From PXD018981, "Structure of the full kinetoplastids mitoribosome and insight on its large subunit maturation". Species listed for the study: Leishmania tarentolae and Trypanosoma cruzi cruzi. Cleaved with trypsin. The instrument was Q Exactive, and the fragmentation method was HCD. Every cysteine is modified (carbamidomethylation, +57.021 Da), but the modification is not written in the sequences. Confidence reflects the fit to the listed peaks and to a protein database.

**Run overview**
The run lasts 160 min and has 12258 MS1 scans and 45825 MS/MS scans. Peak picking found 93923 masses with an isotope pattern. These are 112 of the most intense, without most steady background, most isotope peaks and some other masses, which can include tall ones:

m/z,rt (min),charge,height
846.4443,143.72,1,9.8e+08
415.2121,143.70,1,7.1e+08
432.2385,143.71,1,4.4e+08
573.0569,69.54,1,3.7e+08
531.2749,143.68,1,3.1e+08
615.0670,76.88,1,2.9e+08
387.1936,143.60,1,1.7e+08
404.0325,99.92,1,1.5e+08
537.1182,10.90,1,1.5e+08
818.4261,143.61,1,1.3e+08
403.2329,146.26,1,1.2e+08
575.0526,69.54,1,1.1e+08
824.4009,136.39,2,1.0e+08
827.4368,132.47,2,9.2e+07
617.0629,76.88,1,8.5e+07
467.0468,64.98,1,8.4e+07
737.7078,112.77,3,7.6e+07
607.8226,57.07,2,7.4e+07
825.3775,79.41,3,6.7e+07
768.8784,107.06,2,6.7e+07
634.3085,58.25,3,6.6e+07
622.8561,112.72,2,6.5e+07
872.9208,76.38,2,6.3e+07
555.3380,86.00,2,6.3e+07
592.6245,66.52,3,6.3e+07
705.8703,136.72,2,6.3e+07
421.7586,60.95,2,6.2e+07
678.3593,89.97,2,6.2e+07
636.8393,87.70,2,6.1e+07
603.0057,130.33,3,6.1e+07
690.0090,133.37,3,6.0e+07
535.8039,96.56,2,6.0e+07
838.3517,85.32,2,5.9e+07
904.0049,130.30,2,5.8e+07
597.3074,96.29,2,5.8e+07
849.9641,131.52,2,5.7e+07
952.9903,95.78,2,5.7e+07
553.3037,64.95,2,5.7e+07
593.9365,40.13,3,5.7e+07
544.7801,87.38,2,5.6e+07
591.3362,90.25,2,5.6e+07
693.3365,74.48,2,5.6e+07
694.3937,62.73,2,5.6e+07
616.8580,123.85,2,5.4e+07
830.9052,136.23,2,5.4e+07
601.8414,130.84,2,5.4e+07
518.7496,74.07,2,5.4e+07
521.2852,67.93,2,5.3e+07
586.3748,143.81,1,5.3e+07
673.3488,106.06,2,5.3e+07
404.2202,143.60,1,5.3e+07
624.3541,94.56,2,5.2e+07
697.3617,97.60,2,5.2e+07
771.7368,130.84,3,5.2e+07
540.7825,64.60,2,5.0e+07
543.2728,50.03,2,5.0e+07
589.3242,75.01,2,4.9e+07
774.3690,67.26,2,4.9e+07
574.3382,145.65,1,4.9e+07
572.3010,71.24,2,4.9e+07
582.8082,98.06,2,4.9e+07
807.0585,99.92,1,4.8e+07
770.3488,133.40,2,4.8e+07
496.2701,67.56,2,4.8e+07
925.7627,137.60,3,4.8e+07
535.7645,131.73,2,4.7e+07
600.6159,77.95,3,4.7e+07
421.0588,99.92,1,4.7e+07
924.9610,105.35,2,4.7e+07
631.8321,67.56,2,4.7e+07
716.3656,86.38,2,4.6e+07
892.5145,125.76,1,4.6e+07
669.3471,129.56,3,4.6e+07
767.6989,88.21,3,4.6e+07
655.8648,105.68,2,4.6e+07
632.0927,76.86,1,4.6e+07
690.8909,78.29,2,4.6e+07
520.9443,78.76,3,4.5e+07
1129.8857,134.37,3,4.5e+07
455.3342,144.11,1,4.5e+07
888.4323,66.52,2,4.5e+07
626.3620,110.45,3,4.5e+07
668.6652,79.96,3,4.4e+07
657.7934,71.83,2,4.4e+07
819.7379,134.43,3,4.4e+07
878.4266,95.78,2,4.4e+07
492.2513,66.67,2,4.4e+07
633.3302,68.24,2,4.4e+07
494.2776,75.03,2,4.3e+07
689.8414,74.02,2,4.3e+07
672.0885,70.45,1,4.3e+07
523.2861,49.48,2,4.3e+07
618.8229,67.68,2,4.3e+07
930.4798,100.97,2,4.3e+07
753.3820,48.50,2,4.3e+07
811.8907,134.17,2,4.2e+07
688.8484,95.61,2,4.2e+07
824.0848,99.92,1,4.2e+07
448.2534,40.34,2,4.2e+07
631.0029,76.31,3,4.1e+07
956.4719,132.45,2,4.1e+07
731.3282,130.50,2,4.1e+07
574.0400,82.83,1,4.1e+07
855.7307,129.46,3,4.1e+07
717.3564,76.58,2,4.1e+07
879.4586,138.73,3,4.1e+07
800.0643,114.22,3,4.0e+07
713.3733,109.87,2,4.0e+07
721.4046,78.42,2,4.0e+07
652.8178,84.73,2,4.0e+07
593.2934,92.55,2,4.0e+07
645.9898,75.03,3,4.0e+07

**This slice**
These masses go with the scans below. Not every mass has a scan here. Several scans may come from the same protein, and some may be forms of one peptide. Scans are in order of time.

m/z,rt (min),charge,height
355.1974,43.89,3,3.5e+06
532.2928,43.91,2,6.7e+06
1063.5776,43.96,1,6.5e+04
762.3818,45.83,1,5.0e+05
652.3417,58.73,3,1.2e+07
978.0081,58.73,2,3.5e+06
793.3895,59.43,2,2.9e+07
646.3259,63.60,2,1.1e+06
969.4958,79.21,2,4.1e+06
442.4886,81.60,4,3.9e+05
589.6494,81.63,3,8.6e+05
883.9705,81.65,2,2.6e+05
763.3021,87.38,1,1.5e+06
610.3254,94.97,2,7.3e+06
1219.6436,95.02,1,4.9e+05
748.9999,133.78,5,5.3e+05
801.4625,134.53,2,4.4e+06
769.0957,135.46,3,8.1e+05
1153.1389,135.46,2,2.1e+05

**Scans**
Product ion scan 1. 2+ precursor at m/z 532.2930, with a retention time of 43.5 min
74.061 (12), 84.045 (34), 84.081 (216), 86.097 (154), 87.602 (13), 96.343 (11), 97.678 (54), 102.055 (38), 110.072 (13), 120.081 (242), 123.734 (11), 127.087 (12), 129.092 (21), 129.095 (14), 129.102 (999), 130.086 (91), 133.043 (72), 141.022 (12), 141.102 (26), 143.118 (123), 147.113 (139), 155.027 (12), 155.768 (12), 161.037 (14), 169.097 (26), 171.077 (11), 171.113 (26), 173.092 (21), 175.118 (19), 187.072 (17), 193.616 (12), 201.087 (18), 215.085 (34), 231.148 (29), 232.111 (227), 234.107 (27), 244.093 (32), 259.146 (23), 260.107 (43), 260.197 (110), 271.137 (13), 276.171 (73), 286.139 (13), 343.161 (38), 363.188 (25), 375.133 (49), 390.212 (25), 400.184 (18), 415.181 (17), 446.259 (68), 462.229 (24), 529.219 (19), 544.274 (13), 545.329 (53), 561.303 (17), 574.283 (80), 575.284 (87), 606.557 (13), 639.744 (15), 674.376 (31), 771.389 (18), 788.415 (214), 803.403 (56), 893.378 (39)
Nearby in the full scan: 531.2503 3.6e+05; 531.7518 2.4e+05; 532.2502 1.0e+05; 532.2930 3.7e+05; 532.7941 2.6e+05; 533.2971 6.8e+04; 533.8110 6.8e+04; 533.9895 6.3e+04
Call: FKNEVGEIK
Posterior probability: 0.99
Source protein: Large ribosomal subunit protein uL23m (LtaPh_2509400, A0A640KI00)
Annotation:
Imm-E-18	84.045
Imm-K-17	84.081
Imm-L/I	86.097
Imm-E	102.055
Imm-F	120.081
y1-18	129.102
y1-17	130.086
y1	147.113
b2-17	259.146
y2	260.197
b2	276.171
int EVG	286.139
int NEV	343.161
b3	390.212
int NEVG	400.184
int EVGE	415.181
y4	446.259
y5	545.329
y6	674.376
y7-17	771.389
y7	788.415

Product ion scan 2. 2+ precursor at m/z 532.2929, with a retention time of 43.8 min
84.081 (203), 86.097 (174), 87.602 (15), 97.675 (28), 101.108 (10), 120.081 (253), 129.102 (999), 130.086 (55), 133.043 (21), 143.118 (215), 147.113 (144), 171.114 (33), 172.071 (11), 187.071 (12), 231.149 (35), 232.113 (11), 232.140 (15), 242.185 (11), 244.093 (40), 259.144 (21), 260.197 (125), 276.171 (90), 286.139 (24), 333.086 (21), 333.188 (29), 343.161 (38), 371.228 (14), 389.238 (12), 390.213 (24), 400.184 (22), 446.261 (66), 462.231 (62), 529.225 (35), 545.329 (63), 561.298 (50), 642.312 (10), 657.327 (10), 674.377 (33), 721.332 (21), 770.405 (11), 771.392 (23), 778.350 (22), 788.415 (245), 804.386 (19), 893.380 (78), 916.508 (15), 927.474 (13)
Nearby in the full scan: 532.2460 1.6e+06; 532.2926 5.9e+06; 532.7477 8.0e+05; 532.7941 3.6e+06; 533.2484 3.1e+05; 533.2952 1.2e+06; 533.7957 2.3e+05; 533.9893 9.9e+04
The same precursor as scan 1 and at about the same time. Recurring here: scan 1's b2, b3, y1, y2, y4, y5, y6 and y7.
Call: FKNEVGEIK
Posterior probability: 0.99
Source protein: Large ribosomal subunit protein uL23m (LtaPh_2509400, A0A640KI00)
Annotation:
Imm-K-17	84.081
Imm-L/I	86.097
Imm-K	101.108
Imm-F	120.081
y1-18	129.102
y1-17	130.086
y1	147.113
int GE	187.071
y2-18	242.185
int NE	244.093
b2-17	259.144
y2	260.197
b2	276.171
int EVG	286.139
int NEV	343.161
y3-18	371.228
y3	389.238
b3	390.213
int NEVG	400.184
y4	446.261
y5	545.329
y6	674.377
y7-18	770.405
y7-17	771.392
y7	788.415
b7	804.386
y8	916.508

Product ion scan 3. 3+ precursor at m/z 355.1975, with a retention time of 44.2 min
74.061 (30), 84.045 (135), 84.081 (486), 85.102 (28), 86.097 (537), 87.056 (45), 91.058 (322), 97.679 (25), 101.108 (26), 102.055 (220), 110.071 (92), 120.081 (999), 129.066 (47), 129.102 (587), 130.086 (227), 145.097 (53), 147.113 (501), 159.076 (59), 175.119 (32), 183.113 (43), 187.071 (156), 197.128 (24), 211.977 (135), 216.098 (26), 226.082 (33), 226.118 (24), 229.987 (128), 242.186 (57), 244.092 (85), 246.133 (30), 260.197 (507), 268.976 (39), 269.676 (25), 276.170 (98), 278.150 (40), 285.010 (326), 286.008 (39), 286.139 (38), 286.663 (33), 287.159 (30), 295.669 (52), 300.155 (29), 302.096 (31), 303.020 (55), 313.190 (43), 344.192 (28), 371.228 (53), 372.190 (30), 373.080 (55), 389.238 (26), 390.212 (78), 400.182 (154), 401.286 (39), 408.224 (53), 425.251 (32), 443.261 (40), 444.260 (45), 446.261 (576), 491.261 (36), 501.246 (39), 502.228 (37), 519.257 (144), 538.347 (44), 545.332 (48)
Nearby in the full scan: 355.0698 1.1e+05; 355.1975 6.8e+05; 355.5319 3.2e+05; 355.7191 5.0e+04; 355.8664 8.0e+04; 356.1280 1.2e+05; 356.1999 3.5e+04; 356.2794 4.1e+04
The same neutral mass as scan 2, in a different charge state and at about the same time. Shared peaks include that scan's b2, b3, y1, y2, y3, y4 and y5.
Call: FKNEVGEIK
Posterior probability: 0.99
Source protein: Large ribosomal subunit protein uL23m (LtaPh_2509400, A0A640KI00)
Annotation:
y1(2+)	74.061
Imm-E-18	84.045
Imm-K-17	84.081
Imm-L/I	86.097
Imm-N	87.056
Imm-K	101.108
Imm-E	102.055
Imm-F	120.081
y1-18	129.102
y1-17	130.086
y1	147.113
int GE-28	159.076
int GE	187.071
int NE-28	216.098
int NE-18	226.082
y2-18	242.186
int NE	244.092
y2	260.197
b2	276.170
int EVG	286.139
int GEI	300.155
y3-18	371.228
int KNE	372.190
y3	389.238
b3	390.212
int NEVG	400.182
y4	446.261
a4	491.261
b4-18	501.246
b4-17	502.228
b4	519.257
y5	545.332

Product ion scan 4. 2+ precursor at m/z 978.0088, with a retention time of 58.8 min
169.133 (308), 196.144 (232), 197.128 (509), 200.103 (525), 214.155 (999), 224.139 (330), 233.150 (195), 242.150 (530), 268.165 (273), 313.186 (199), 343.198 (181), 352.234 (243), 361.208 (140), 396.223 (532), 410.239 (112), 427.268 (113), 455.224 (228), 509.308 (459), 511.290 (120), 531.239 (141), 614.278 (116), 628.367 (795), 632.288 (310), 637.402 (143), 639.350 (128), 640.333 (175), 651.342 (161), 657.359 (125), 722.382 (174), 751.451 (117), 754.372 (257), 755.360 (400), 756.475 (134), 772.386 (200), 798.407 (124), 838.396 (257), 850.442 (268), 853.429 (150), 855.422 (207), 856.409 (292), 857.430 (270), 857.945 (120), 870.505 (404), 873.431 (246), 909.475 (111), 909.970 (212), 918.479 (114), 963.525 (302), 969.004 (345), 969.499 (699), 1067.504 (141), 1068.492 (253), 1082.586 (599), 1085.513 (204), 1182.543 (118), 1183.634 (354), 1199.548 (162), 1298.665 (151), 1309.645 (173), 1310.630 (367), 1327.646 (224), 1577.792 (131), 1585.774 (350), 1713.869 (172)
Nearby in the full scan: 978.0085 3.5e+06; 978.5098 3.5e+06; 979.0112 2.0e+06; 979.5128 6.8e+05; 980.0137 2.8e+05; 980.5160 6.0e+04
Call: QIKGTEDTPDNKPVAQIT
Posterior probability: 0.99
Source protein: Large ribosomal subunit protein uL23m (LtaPh_2509400, A0A640KI00)
Annotation:
int PV-28	169.133
int PV	197.128
int AQ	200.103
a2	214.155
b2-18	224.139
y2	233.150
b2	242.150
int PVA	268.165
int AQI	313.186
y3-18	343.198
b3-18	352.234
y3	361.208
int PVAQ	396.223
b4-17	410.239
b4	427.268
int PDNK	455.224
int PVAQI	509.308
b5-17	511.290
y6	628.367
b6-18	639.350
b6-17	640.333
b6	657.359
b7-18	754.372
b7-17	755.360
b7	772.386
b16-17(2+)	853.429
b8-18	855.422
b8-17	856.409
y16(2+)	857.430
y8	870.505
b8	873.431
b17-18(2+)	909.475
b17-17(2+)	909.970
b17(2+)	918.479
prec-18(2+)	969.004
prec-17(2+)	969.499
b10-18	1067.504
b10-17	1068.492
y10	1082.586
b10	1085.513
y11	1183.634
b11	1199.548
y12	1298.665
b12-18	1309.645
b12-17	1310.630
b12	1327.646
b15-17	1577.792
y15	1585.774
y16	1713.869

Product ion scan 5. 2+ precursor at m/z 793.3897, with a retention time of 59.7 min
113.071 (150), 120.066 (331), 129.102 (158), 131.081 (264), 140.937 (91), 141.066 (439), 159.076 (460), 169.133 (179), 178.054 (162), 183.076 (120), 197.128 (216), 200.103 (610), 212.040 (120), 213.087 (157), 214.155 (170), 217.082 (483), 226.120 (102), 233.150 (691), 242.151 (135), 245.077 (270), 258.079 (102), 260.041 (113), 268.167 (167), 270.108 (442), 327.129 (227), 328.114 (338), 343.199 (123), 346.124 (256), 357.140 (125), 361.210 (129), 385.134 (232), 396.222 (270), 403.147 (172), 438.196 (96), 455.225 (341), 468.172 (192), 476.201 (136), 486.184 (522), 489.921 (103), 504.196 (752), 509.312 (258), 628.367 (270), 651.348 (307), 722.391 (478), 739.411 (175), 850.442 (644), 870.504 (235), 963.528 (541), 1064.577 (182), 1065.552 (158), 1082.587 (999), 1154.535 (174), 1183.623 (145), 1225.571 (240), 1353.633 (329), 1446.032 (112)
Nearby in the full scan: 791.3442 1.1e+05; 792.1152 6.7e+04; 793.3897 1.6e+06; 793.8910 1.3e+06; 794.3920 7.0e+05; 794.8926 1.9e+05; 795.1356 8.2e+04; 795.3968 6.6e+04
Against scan 4, the neutral mass is about 369.24 Da lighter. Shared peaks include scan 4's y2, y3, y6, y8, y10 and y11. Shifted by that mass: scan 4's b7 to 403.147 (b4 here), b8 to 504.196 (b5 here).
Call: GTEDTPDNKPVAQIT
Posterior probability: 0.99
Source protein: Large ribosomal subunit protein uL23m (LtaPh_2509400, A0A640KI00)
Annotation:
y1	120.066
a2	131.081
b2-18	141.066
b2	159.076
int PV-28	169.133
int PV	197.128
int AQ	200.103
int PD	213.087
int QI-28	214.155
int DT	217.082
y2	233.150
int QI	242.151
int ED	245.077
int PVA	268.167
b3-18	270.108
int PDN	327.129
int TED-18	328.114
y3-18	343.199
int TED	346.124
y3	361.210
b4-18	385.134
int PVAQ	396.222
b4	403.147
int PDNK	455.225
a5	476.201
b5-18	486.184
b5	504.196
int PVAQI	509.312
y6	628.367
int PDNKPV	651.348
y8	870.504
y10-18	1064.577
y10-17	1065.552
y10	1082.587
b11	1154.535
y11	1183.623
b12	1225.571
b13	1353.633

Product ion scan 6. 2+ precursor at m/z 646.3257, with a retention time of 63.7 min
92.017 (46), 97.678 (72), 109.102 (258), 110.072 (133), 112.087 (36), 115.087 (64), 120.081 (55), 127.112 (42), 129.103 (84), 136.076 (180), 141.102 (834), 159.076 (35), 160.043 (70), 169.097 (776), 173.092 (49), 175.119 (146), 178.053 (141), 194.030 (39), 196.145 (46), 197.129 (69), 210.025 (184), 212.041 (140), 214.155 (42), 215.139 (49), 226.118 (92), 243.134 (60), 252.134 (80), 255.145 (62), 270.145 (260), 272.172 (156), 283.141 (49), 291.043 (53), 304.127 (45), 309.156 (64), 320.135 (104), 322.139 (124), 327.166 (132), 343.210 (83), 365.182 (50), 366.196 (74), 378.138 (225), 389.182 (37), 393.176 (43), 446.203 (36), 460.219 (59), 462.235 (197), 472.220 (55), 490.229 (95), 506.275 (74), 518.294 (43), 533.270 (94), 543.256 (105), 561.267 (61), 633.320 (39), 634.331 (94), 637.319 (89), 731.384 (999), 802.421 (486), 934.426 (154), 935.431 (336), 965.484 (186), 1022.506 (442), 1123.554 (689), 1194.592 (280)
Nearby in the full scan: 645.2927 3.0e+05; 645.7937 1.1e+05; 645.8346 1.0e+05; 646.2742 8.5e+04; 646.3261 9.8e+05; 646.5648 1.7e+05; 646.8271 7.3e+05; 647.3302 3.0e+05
Call: none found

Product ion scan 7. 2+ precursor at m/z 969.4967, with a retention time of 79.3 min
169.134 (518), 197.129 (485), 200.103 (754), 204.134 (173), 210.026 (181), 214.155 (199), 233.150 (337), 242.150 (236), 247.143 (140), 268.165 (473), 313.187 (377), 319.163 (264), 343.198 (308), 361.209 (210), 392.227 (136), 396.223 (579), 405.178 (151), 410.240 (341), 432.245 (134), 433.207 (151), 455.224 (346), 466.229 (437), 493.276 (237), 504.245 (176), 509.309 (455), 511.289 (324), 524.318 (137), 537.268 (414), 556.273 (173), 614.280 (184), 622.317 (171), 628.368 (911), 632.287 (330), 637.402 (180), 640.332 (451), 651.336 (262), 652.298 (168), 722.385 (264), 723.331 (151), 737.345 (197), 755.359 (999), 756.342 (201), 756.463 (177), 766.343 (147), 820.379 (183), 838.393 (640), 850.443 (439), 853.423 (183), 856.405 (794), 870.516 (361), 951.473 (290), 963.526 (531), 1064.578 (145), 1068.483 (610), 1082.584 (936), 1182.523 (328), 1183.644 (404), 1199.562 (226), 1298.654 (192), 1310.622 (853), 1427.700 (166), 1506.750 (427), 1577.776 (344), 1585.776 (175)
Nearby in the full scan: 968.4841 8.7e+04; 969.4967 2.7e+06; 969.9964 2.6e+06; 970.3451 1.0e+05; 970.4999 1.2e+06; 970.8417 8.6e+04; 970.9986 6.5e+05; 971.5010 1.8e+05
Relative to scan 4, the neutral mass is about 17.02 Da lighter. Recurring here: scan 4's y2, y3, y6, y8, y10, y11, y12 and y15. Moved by the same mass: that scan's b4 to 410.240, b6 to 640.332, b7 to 755.359, b8 to 856.405, b10 to 1068.483.
Call: [-17.0265]-QIKGTEDTPDNKPVAQIT
Posterior probability: 0.99
Source protein: Large ribosomal subunit protein uL23m (LtaPh_2509400, A0A640KI00)
Annotation:
a2	197.129
int AQ	200.103
int QI-28	214.155
y2	233.150
int QI	242.150
int PVA	268.165
int AQI	313.187
y3-18	343.198
y3	361.209
b4-18	392.227
int PVAQ	396.223
b4	410.240
y4	432.245
int PDNK	455.224
y9(2+)	493.276
int PVAQI	509.309
b5	511.289
b6-18	622.317
y6	628.368
b6	640.332
b7-18	737.345
b7	755.359
y7	756.463
b8-18	838.393
b16(2+)	853.423
b8	856.405
y8	870.516
y10-18	1064.578
b10	1068.483
y10	1082.584
b11	1182.523
y11	1183.644
y12	1298.654
b12	1310.622
y13	1427.700
b14	1506.750
b15	1577.776
y15	1585.776

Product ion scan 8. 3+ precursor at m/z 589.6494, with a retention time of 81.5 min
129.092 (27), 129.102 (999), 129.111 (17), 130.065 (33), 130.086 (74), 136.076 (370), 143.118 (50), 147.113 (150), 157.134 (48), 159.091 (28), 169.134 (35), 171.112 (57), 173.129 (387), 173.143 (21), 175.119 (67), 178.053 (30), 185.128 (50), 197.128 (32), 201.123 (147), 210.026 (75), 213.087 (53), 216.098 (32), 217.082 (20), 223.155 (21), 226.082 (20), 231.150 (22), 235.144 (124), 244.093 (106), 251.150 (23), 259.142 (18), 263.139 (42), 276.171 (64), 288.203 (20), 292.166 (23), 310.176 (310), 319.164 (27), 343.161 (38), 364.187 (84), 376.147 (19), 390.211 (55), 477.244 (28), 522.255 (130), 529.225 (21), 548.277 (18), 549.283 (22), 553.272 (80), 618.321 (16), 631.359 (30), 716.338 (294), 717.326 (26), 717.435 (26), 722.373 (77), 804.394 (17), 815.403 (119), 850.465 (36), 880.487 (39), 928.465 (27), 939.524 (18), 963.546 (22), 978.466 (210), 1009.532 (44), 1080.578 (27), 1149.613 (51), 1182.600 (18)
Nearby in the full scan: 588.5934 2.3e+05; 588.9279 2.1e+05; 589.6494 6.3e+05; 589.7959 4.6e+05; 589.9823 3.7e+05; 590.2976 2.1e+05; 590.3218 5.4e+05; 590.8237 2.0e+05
Compared with scan 1, the neutral mass is about 703.35 Da heavier. Shared peaks include that scan's b2, b3 and y1. Moved by the same mass: scan 1's y2 to 963.546 (y8 here), y4 to 1149.613 (y10 here).
Call: FKNEVGEIKSLPDYK
Posterior probability: 0.99
Source protein: Large ribosomal subunit protein uL23m (LtaPh_2509400, A0A640KI00)
Annotation:
y1-18	129.102
y1-17	130.086
Imm-Y	136.076
y1	147.113
b2-17	259.142
b2	276.171
y2-18	292.166
y2	310.176
int NEV	343.161
int PDY	376.147
b3	390.211
y4	522.255
b5	618.321
y6	722.373
b7	804.394
y7	850.465
y8	963.546
y10	1149.613

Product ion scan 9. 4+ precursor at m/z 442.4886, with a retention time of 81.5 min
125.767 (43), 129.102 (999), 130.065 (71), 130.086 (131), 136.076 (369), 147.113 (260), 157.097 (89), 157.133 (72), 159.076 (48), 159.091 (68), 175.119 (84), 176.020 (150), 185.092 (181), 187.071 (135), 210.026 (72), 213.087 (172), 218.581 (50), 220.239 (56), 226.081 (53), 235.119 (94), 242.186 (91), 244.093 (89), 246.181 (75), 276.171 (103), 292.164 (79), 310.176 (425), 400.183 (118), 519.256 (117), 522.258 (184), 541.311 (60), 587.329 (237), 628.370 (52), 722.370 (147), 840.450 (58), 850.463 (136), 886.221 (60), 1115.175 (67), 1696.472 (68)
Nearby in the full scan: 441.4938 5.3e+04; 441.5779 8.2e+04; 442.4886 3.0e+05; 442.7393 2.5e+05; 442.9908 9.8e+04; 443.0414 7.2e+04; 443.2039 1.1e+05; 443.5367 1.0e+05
Same neutral mass as scan 8, at another charge and at about the same time. Shared peaks include scan 8's b2, y1, y2, y4, y6 and y7.
Call: FKNEVGEIKSLPDYK
Posterior probability: 0.99
Source protein: Large ribosomal subunit protein uL23m (LtaPh_2509400, A0A640KI00)
Annotation:
y1-18	129.102
y1-17	130.086
Imm-Y	136.076
y1	147.113
b2	276.171
y2-18	292.164
y2	310.176
int NEVG	400.183
b4	519.256
y4	522.258
y6	722.370
y7	850.463

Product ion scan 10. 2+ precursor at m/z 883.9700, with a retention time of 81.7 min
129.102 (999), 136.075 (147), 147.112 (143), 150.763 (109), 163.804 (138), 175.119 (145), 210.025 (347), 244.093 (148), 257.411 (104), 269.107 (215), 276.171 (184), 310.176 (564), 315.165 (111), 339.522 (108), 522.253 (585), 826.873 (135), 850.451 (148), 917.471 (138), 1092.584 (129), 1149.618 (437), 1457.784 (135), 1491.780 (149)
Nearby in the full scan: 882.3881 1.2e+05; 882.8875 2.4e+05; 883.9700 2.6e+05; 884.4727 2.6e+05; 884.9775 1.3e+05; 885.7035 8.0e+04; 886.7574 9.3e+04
Same neutral mass as scan 9, in a different charge state and at about the same time. The peaks in common include that scan's b2, y1, y2, y4 and y7.
Call: FKNEVGEIKSLPDYK
Posterior probability: 0.99
Source protein: Large ribosomal subunit protein uL23m (LtaPh_2509400, A0A640KI00)
Annotation:
y1-18	129.102
Imm-Y	136.075
y1	147.112
int NE	244.093
b2	276.171
y2	310.176
y4	522.253
y7	850.451
b8	917.471
y9	1092.584
y10	1149.618
b13	1457.784
y13	1491.780

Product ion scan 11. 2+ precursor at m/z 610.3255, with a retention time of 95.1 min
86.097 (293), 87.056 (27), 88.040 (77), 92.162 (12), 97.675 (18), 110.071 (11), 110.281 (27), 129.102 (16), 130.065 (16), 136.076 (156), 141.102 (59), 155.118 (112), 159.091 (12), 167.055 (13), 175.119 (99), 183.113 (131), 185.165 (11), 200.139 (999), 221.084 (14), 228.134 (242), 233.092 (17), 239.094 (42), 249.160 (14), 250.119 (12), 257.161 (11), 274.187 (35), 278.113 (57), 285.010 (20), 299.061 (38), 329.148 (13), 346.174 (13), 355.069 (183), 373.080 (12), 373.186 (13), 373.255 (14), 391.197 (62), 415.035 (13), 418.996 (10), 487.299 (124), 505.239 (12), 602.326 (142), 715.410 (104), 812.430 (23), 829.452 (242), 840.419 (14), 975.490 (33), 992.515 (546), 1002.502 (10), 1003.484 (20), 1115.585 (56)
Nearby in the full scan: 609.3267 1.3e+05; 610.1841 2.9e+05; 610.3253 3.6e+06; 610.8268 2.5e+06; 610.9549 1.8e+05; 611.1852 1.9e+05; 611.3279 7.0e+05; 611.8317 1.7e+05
Call: NIYNIDNVVR
Posterior probability: 0.99
Source protein: Large ribosomal subunit protein uL23m (LtaPh_2509400, A0A640KI00)
Annotation:
Imm-L/I	86.097
a1	87.056
Imm-D	88.040
Imm-Y	136.076
y1	175.119
a2	200.139
b2	228.134
int YN-28	250.119
y2-17	257.161
y2	274.187
int YN	278.113
int DNV	329.148
b3-18	373.186
y3	373.255
b3	391.197
y4	487.299
b4	505.239
y5	602.326
y6	715.410
y7-17	812.430
y7	829.452
y8-17	975.490
y8	992.515

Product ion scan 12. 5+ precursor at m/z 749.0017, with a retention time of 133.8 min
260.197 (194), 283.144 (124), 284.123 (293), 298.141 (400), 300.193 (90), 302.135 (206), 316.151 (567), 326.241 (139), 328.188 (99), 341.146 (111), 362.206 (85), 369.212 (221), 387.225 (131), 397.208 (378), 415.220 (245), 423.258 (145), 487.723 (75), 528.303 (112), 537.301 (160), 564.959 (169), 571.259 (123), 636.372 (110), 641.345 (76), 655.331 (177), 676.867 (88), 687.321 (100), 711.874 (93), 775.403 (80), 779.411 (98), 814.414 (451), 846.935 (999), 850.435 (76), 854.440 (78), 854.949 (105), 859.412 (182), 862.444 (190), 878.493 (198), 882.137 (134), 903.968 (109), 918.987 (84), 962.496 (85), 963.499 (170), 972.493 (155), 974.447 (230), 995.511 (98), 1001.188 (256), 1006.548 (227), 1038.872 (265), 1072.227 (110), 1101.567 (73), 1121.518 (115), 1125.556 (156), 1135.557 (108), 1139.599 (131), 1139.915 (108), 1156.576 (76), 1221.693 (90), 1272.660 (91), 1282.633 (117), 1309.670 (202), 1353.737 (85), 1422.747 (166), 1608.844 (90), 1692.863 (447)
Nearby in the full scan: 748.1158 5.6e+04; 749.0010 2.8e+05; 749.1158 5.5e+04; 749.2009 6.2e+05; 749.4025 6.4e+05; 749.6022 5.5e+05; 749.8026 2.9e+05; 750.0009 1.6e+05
Call: LVLDSVLNNETSRPIFHIPQDMSKQELVNYLK
Posterior probability: 0.90
Source protein: Large ribosomal subunit protein uL23m (LtaPh_2509400, A0A640KI00)
Annotation:
y2	260.197
int DSV-18	284.123
int LDS-18	298.141
int SVL	300.193
int DSV	302.135
int LDS	316.151
b3	326.241
int VLD	328.188
int PQD	341.146
int VLDS	415.220
y3	423.258
b5	528.303
y4	537.301
y14(3+)	564.959
y5	636.372
y11(2+)	676.867
y14(2+)	846.935
y7	878.493
y22(3+)	882.137
y16-17(2+)	963.499
y25(3+)	1001.188
y8	1006.548
y26(3+)	1038.872
y10	1221.693
y14	1692.863
Apparently also in the isolation window: YLKLEEWYFCPLCAEPK, 3+, precursor 749.36. Ions: y7 814.414, b7 962.496, y8 974.447, y9 1121.518, b8 1125.556

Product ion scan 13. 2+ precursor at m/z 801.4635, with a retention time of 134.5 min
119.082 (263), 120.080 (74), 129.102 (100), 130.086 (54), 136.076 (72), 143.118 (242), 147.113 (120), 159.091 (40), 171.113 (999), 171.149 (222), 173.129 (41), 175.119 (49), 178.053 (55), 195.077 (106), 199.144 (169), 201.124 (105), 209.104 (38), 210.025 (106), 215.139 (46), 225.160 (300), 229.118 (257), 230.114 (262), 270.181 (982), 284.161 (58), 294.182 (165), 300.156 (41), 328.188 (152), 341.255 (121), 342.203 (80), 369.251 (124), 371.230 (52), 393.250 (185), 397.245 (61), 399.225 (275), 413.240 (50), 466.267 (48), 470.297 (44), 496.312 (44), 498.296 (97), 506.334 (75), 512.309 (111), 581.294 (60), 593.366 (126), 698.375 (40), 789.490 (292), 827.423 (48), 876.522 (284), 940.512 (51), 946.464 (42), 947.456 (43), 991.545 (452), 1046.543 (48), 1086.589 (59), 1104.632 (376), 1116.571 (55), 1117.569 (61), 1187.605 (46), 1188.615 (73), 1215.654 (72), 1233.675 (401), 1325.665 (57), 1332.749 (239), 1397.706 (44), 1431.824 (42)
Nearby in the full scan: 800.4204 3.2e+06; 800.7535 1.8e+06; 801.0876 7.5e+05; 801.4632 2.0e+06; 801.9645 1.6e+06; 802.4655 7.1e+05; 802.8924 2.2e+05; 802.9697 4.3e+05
Call: VAVVELDSPVSIVFK
Posterior probability: 0.99
Source protein: Large ribosomal subunit protein uL23m (LtaPh_2509400, A0A640KI00)
Annotation:
Imm-F	120.080
y1-18	129.102
y1-17	130.086
a2	143.118
y1	147.113
b2	171.113
int VV-28	171.149
int SI-28	173.129
int VV	199.144
int SI	201.124
int VE	229.118
b3	270.181
int SPV	284.161
y2	294.182
int VVE	328.188
a4	341.255
int VEL	342.203
b4	369.251
y3	393.250
int PVSI	397.245
int AVVE	399.225
a5	470.297
int PVSIV	496.312
b5	498.296
y4	506.334
y5	593.366
y7	789.490
y8	876.522
y9	991.545
y10	1104.632
y11-18	1215.654
y11	1233.675
y12	1332.749
y13	1431.824

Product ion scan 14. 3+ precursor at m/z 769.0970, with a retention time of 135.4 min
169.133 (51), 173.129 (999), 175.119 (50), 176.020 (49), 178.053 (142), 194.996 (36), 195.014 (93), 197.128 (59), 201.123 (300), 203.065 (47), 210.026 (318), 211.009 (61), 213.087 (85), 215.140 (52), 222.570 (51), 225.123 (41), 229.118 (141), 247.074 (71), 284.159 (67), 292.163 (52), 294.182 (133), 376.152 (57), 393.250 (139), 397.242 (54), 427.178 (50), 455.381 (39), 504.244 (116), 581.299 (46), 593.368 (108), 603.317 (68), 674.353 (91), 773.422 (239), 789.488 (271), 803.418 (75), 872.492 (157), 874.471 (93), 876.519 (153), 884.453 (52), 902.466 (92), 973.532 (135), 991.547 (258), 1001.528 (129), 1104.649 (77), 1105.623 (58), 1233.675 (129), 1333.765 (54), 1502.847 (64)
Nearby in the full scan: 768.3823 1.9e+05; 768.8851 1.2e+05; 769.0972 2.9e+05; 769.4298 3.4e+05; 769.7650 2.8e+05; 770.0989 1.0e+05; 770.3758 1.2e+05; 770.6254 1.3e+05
Against scan 13, this peptide measures about 703.36 Da heavier. Recurring here: scan 13's y2, y3, y5, y7, y8, y9 and y11. Moved by the same mass: scan 13's b2 to 874.471 (b8 here), b3 to 973.532 (b9 here).
Call: SLPDYKVAVVELDSPVSIVFK
Posterior probability: 0.99
Source protein: Large ribosomal subunit protein uL23m (LtaPh_2509400, A0A640KI00)
Annotation:
a2	173.129
y3(2+)	197.128
b2	201.123
int DS	203.065
int PD	213.087
int VE	229.118
int SPV	284.159
y2	294.182
int PDY	376.152
y3	393.250
int PVSI	397.242
int PDYK	504.244
y5	593.368
int PDYKV	603.317
int PDYKVA	674.353
y7	789.488
b8	874.471
y8	876.519
b9	973.532
y9	991.547
y11	1233.675
y14	1502.847

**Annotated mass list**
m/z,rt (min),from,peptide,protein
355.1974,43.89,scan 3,FKNEVGEIK,Large ribosomal subunit protein uL23m (A0A640KI00)
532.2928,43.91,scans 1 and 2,FKNEVGEIK,Large ribosomal subunit protein uL23m (A0A640KI00)
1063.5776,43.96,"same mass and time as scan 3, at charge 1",FKNEVGEIK,Large ribosomal subunit protein uL23m (A0A640KI00)
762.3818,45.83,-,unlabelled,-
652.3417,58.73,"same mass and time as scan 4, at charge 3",QIKGTEDTPDNKPVAQIT,Large ribosomal subunit protein uL23m (A0A640KI00)
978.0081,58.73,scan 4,QIKGTEDTPDNKPVAQIT,Large ribosomal subunit protein uL23m (A0A640KI00)
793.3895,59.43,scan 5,GTEDTPDNKPVAQIT,Large ribosomal subunit protein uL23m (A0A640KI00)
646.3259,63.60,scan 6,unlabelled,-
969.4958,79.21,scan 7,[-17.0265]-QIKGTEDTPDNKPVAQIT,Large ribosomal subunit protein uL23m (A0A640KI00)
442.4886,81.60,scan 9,FKNEVGEIKSLPDYK,Large ribosomal subunit protein uL23m (A0A640KI00)
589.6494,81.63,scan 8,FKNEVGEIKSLPDYK,Large ribosomal subunit protein uL23m (A0A640KI00)
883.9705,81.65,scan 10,FKNEVGEIKSLPDYK,Large ribosomal subunit protein uL23m (A0A640KI00)
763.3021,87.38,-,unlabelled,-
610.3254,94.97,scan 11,NIYNIDNVVR,Large ribosomal subunit protein uL23m (A0A640KI00)
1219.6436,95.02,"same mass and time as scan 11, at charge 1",NIYNIDNVVR,Large ribosomal subunit protein uL23m (A0A640KI00)
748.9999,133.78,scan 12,LVLDSVLNNETSRPIFHIPQDMSKQELVNYLK,Large ribosomal subunit protein uL23m (A0A640KI00)
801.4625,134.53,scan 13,VAVVELDSPVSIVFK,Large ribosomal subunit protein uL23m (A0A640KI00)
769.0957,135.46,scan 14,SLPDYKVAVVELDSPVSIVFK,Large ribosomal subunit protein uL23m (A0A640KI00)
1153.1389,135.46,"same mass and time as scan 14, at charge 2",SLPDYKVAVVELDSPVSIVFK,Large ribosomal subunit protein uL23m (A0A640KI00)

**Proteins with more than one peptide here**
- Scans 1, 2, 3, 4, 5, 7, 8, 9, 10, 11, 12, 13 and 14: 8 peptides of Large ribosomal subunit protein uL23m (LtaPh_2509400, A0A640KI00). These scans cover residues 157-198 and 209-256 of its 256 residues.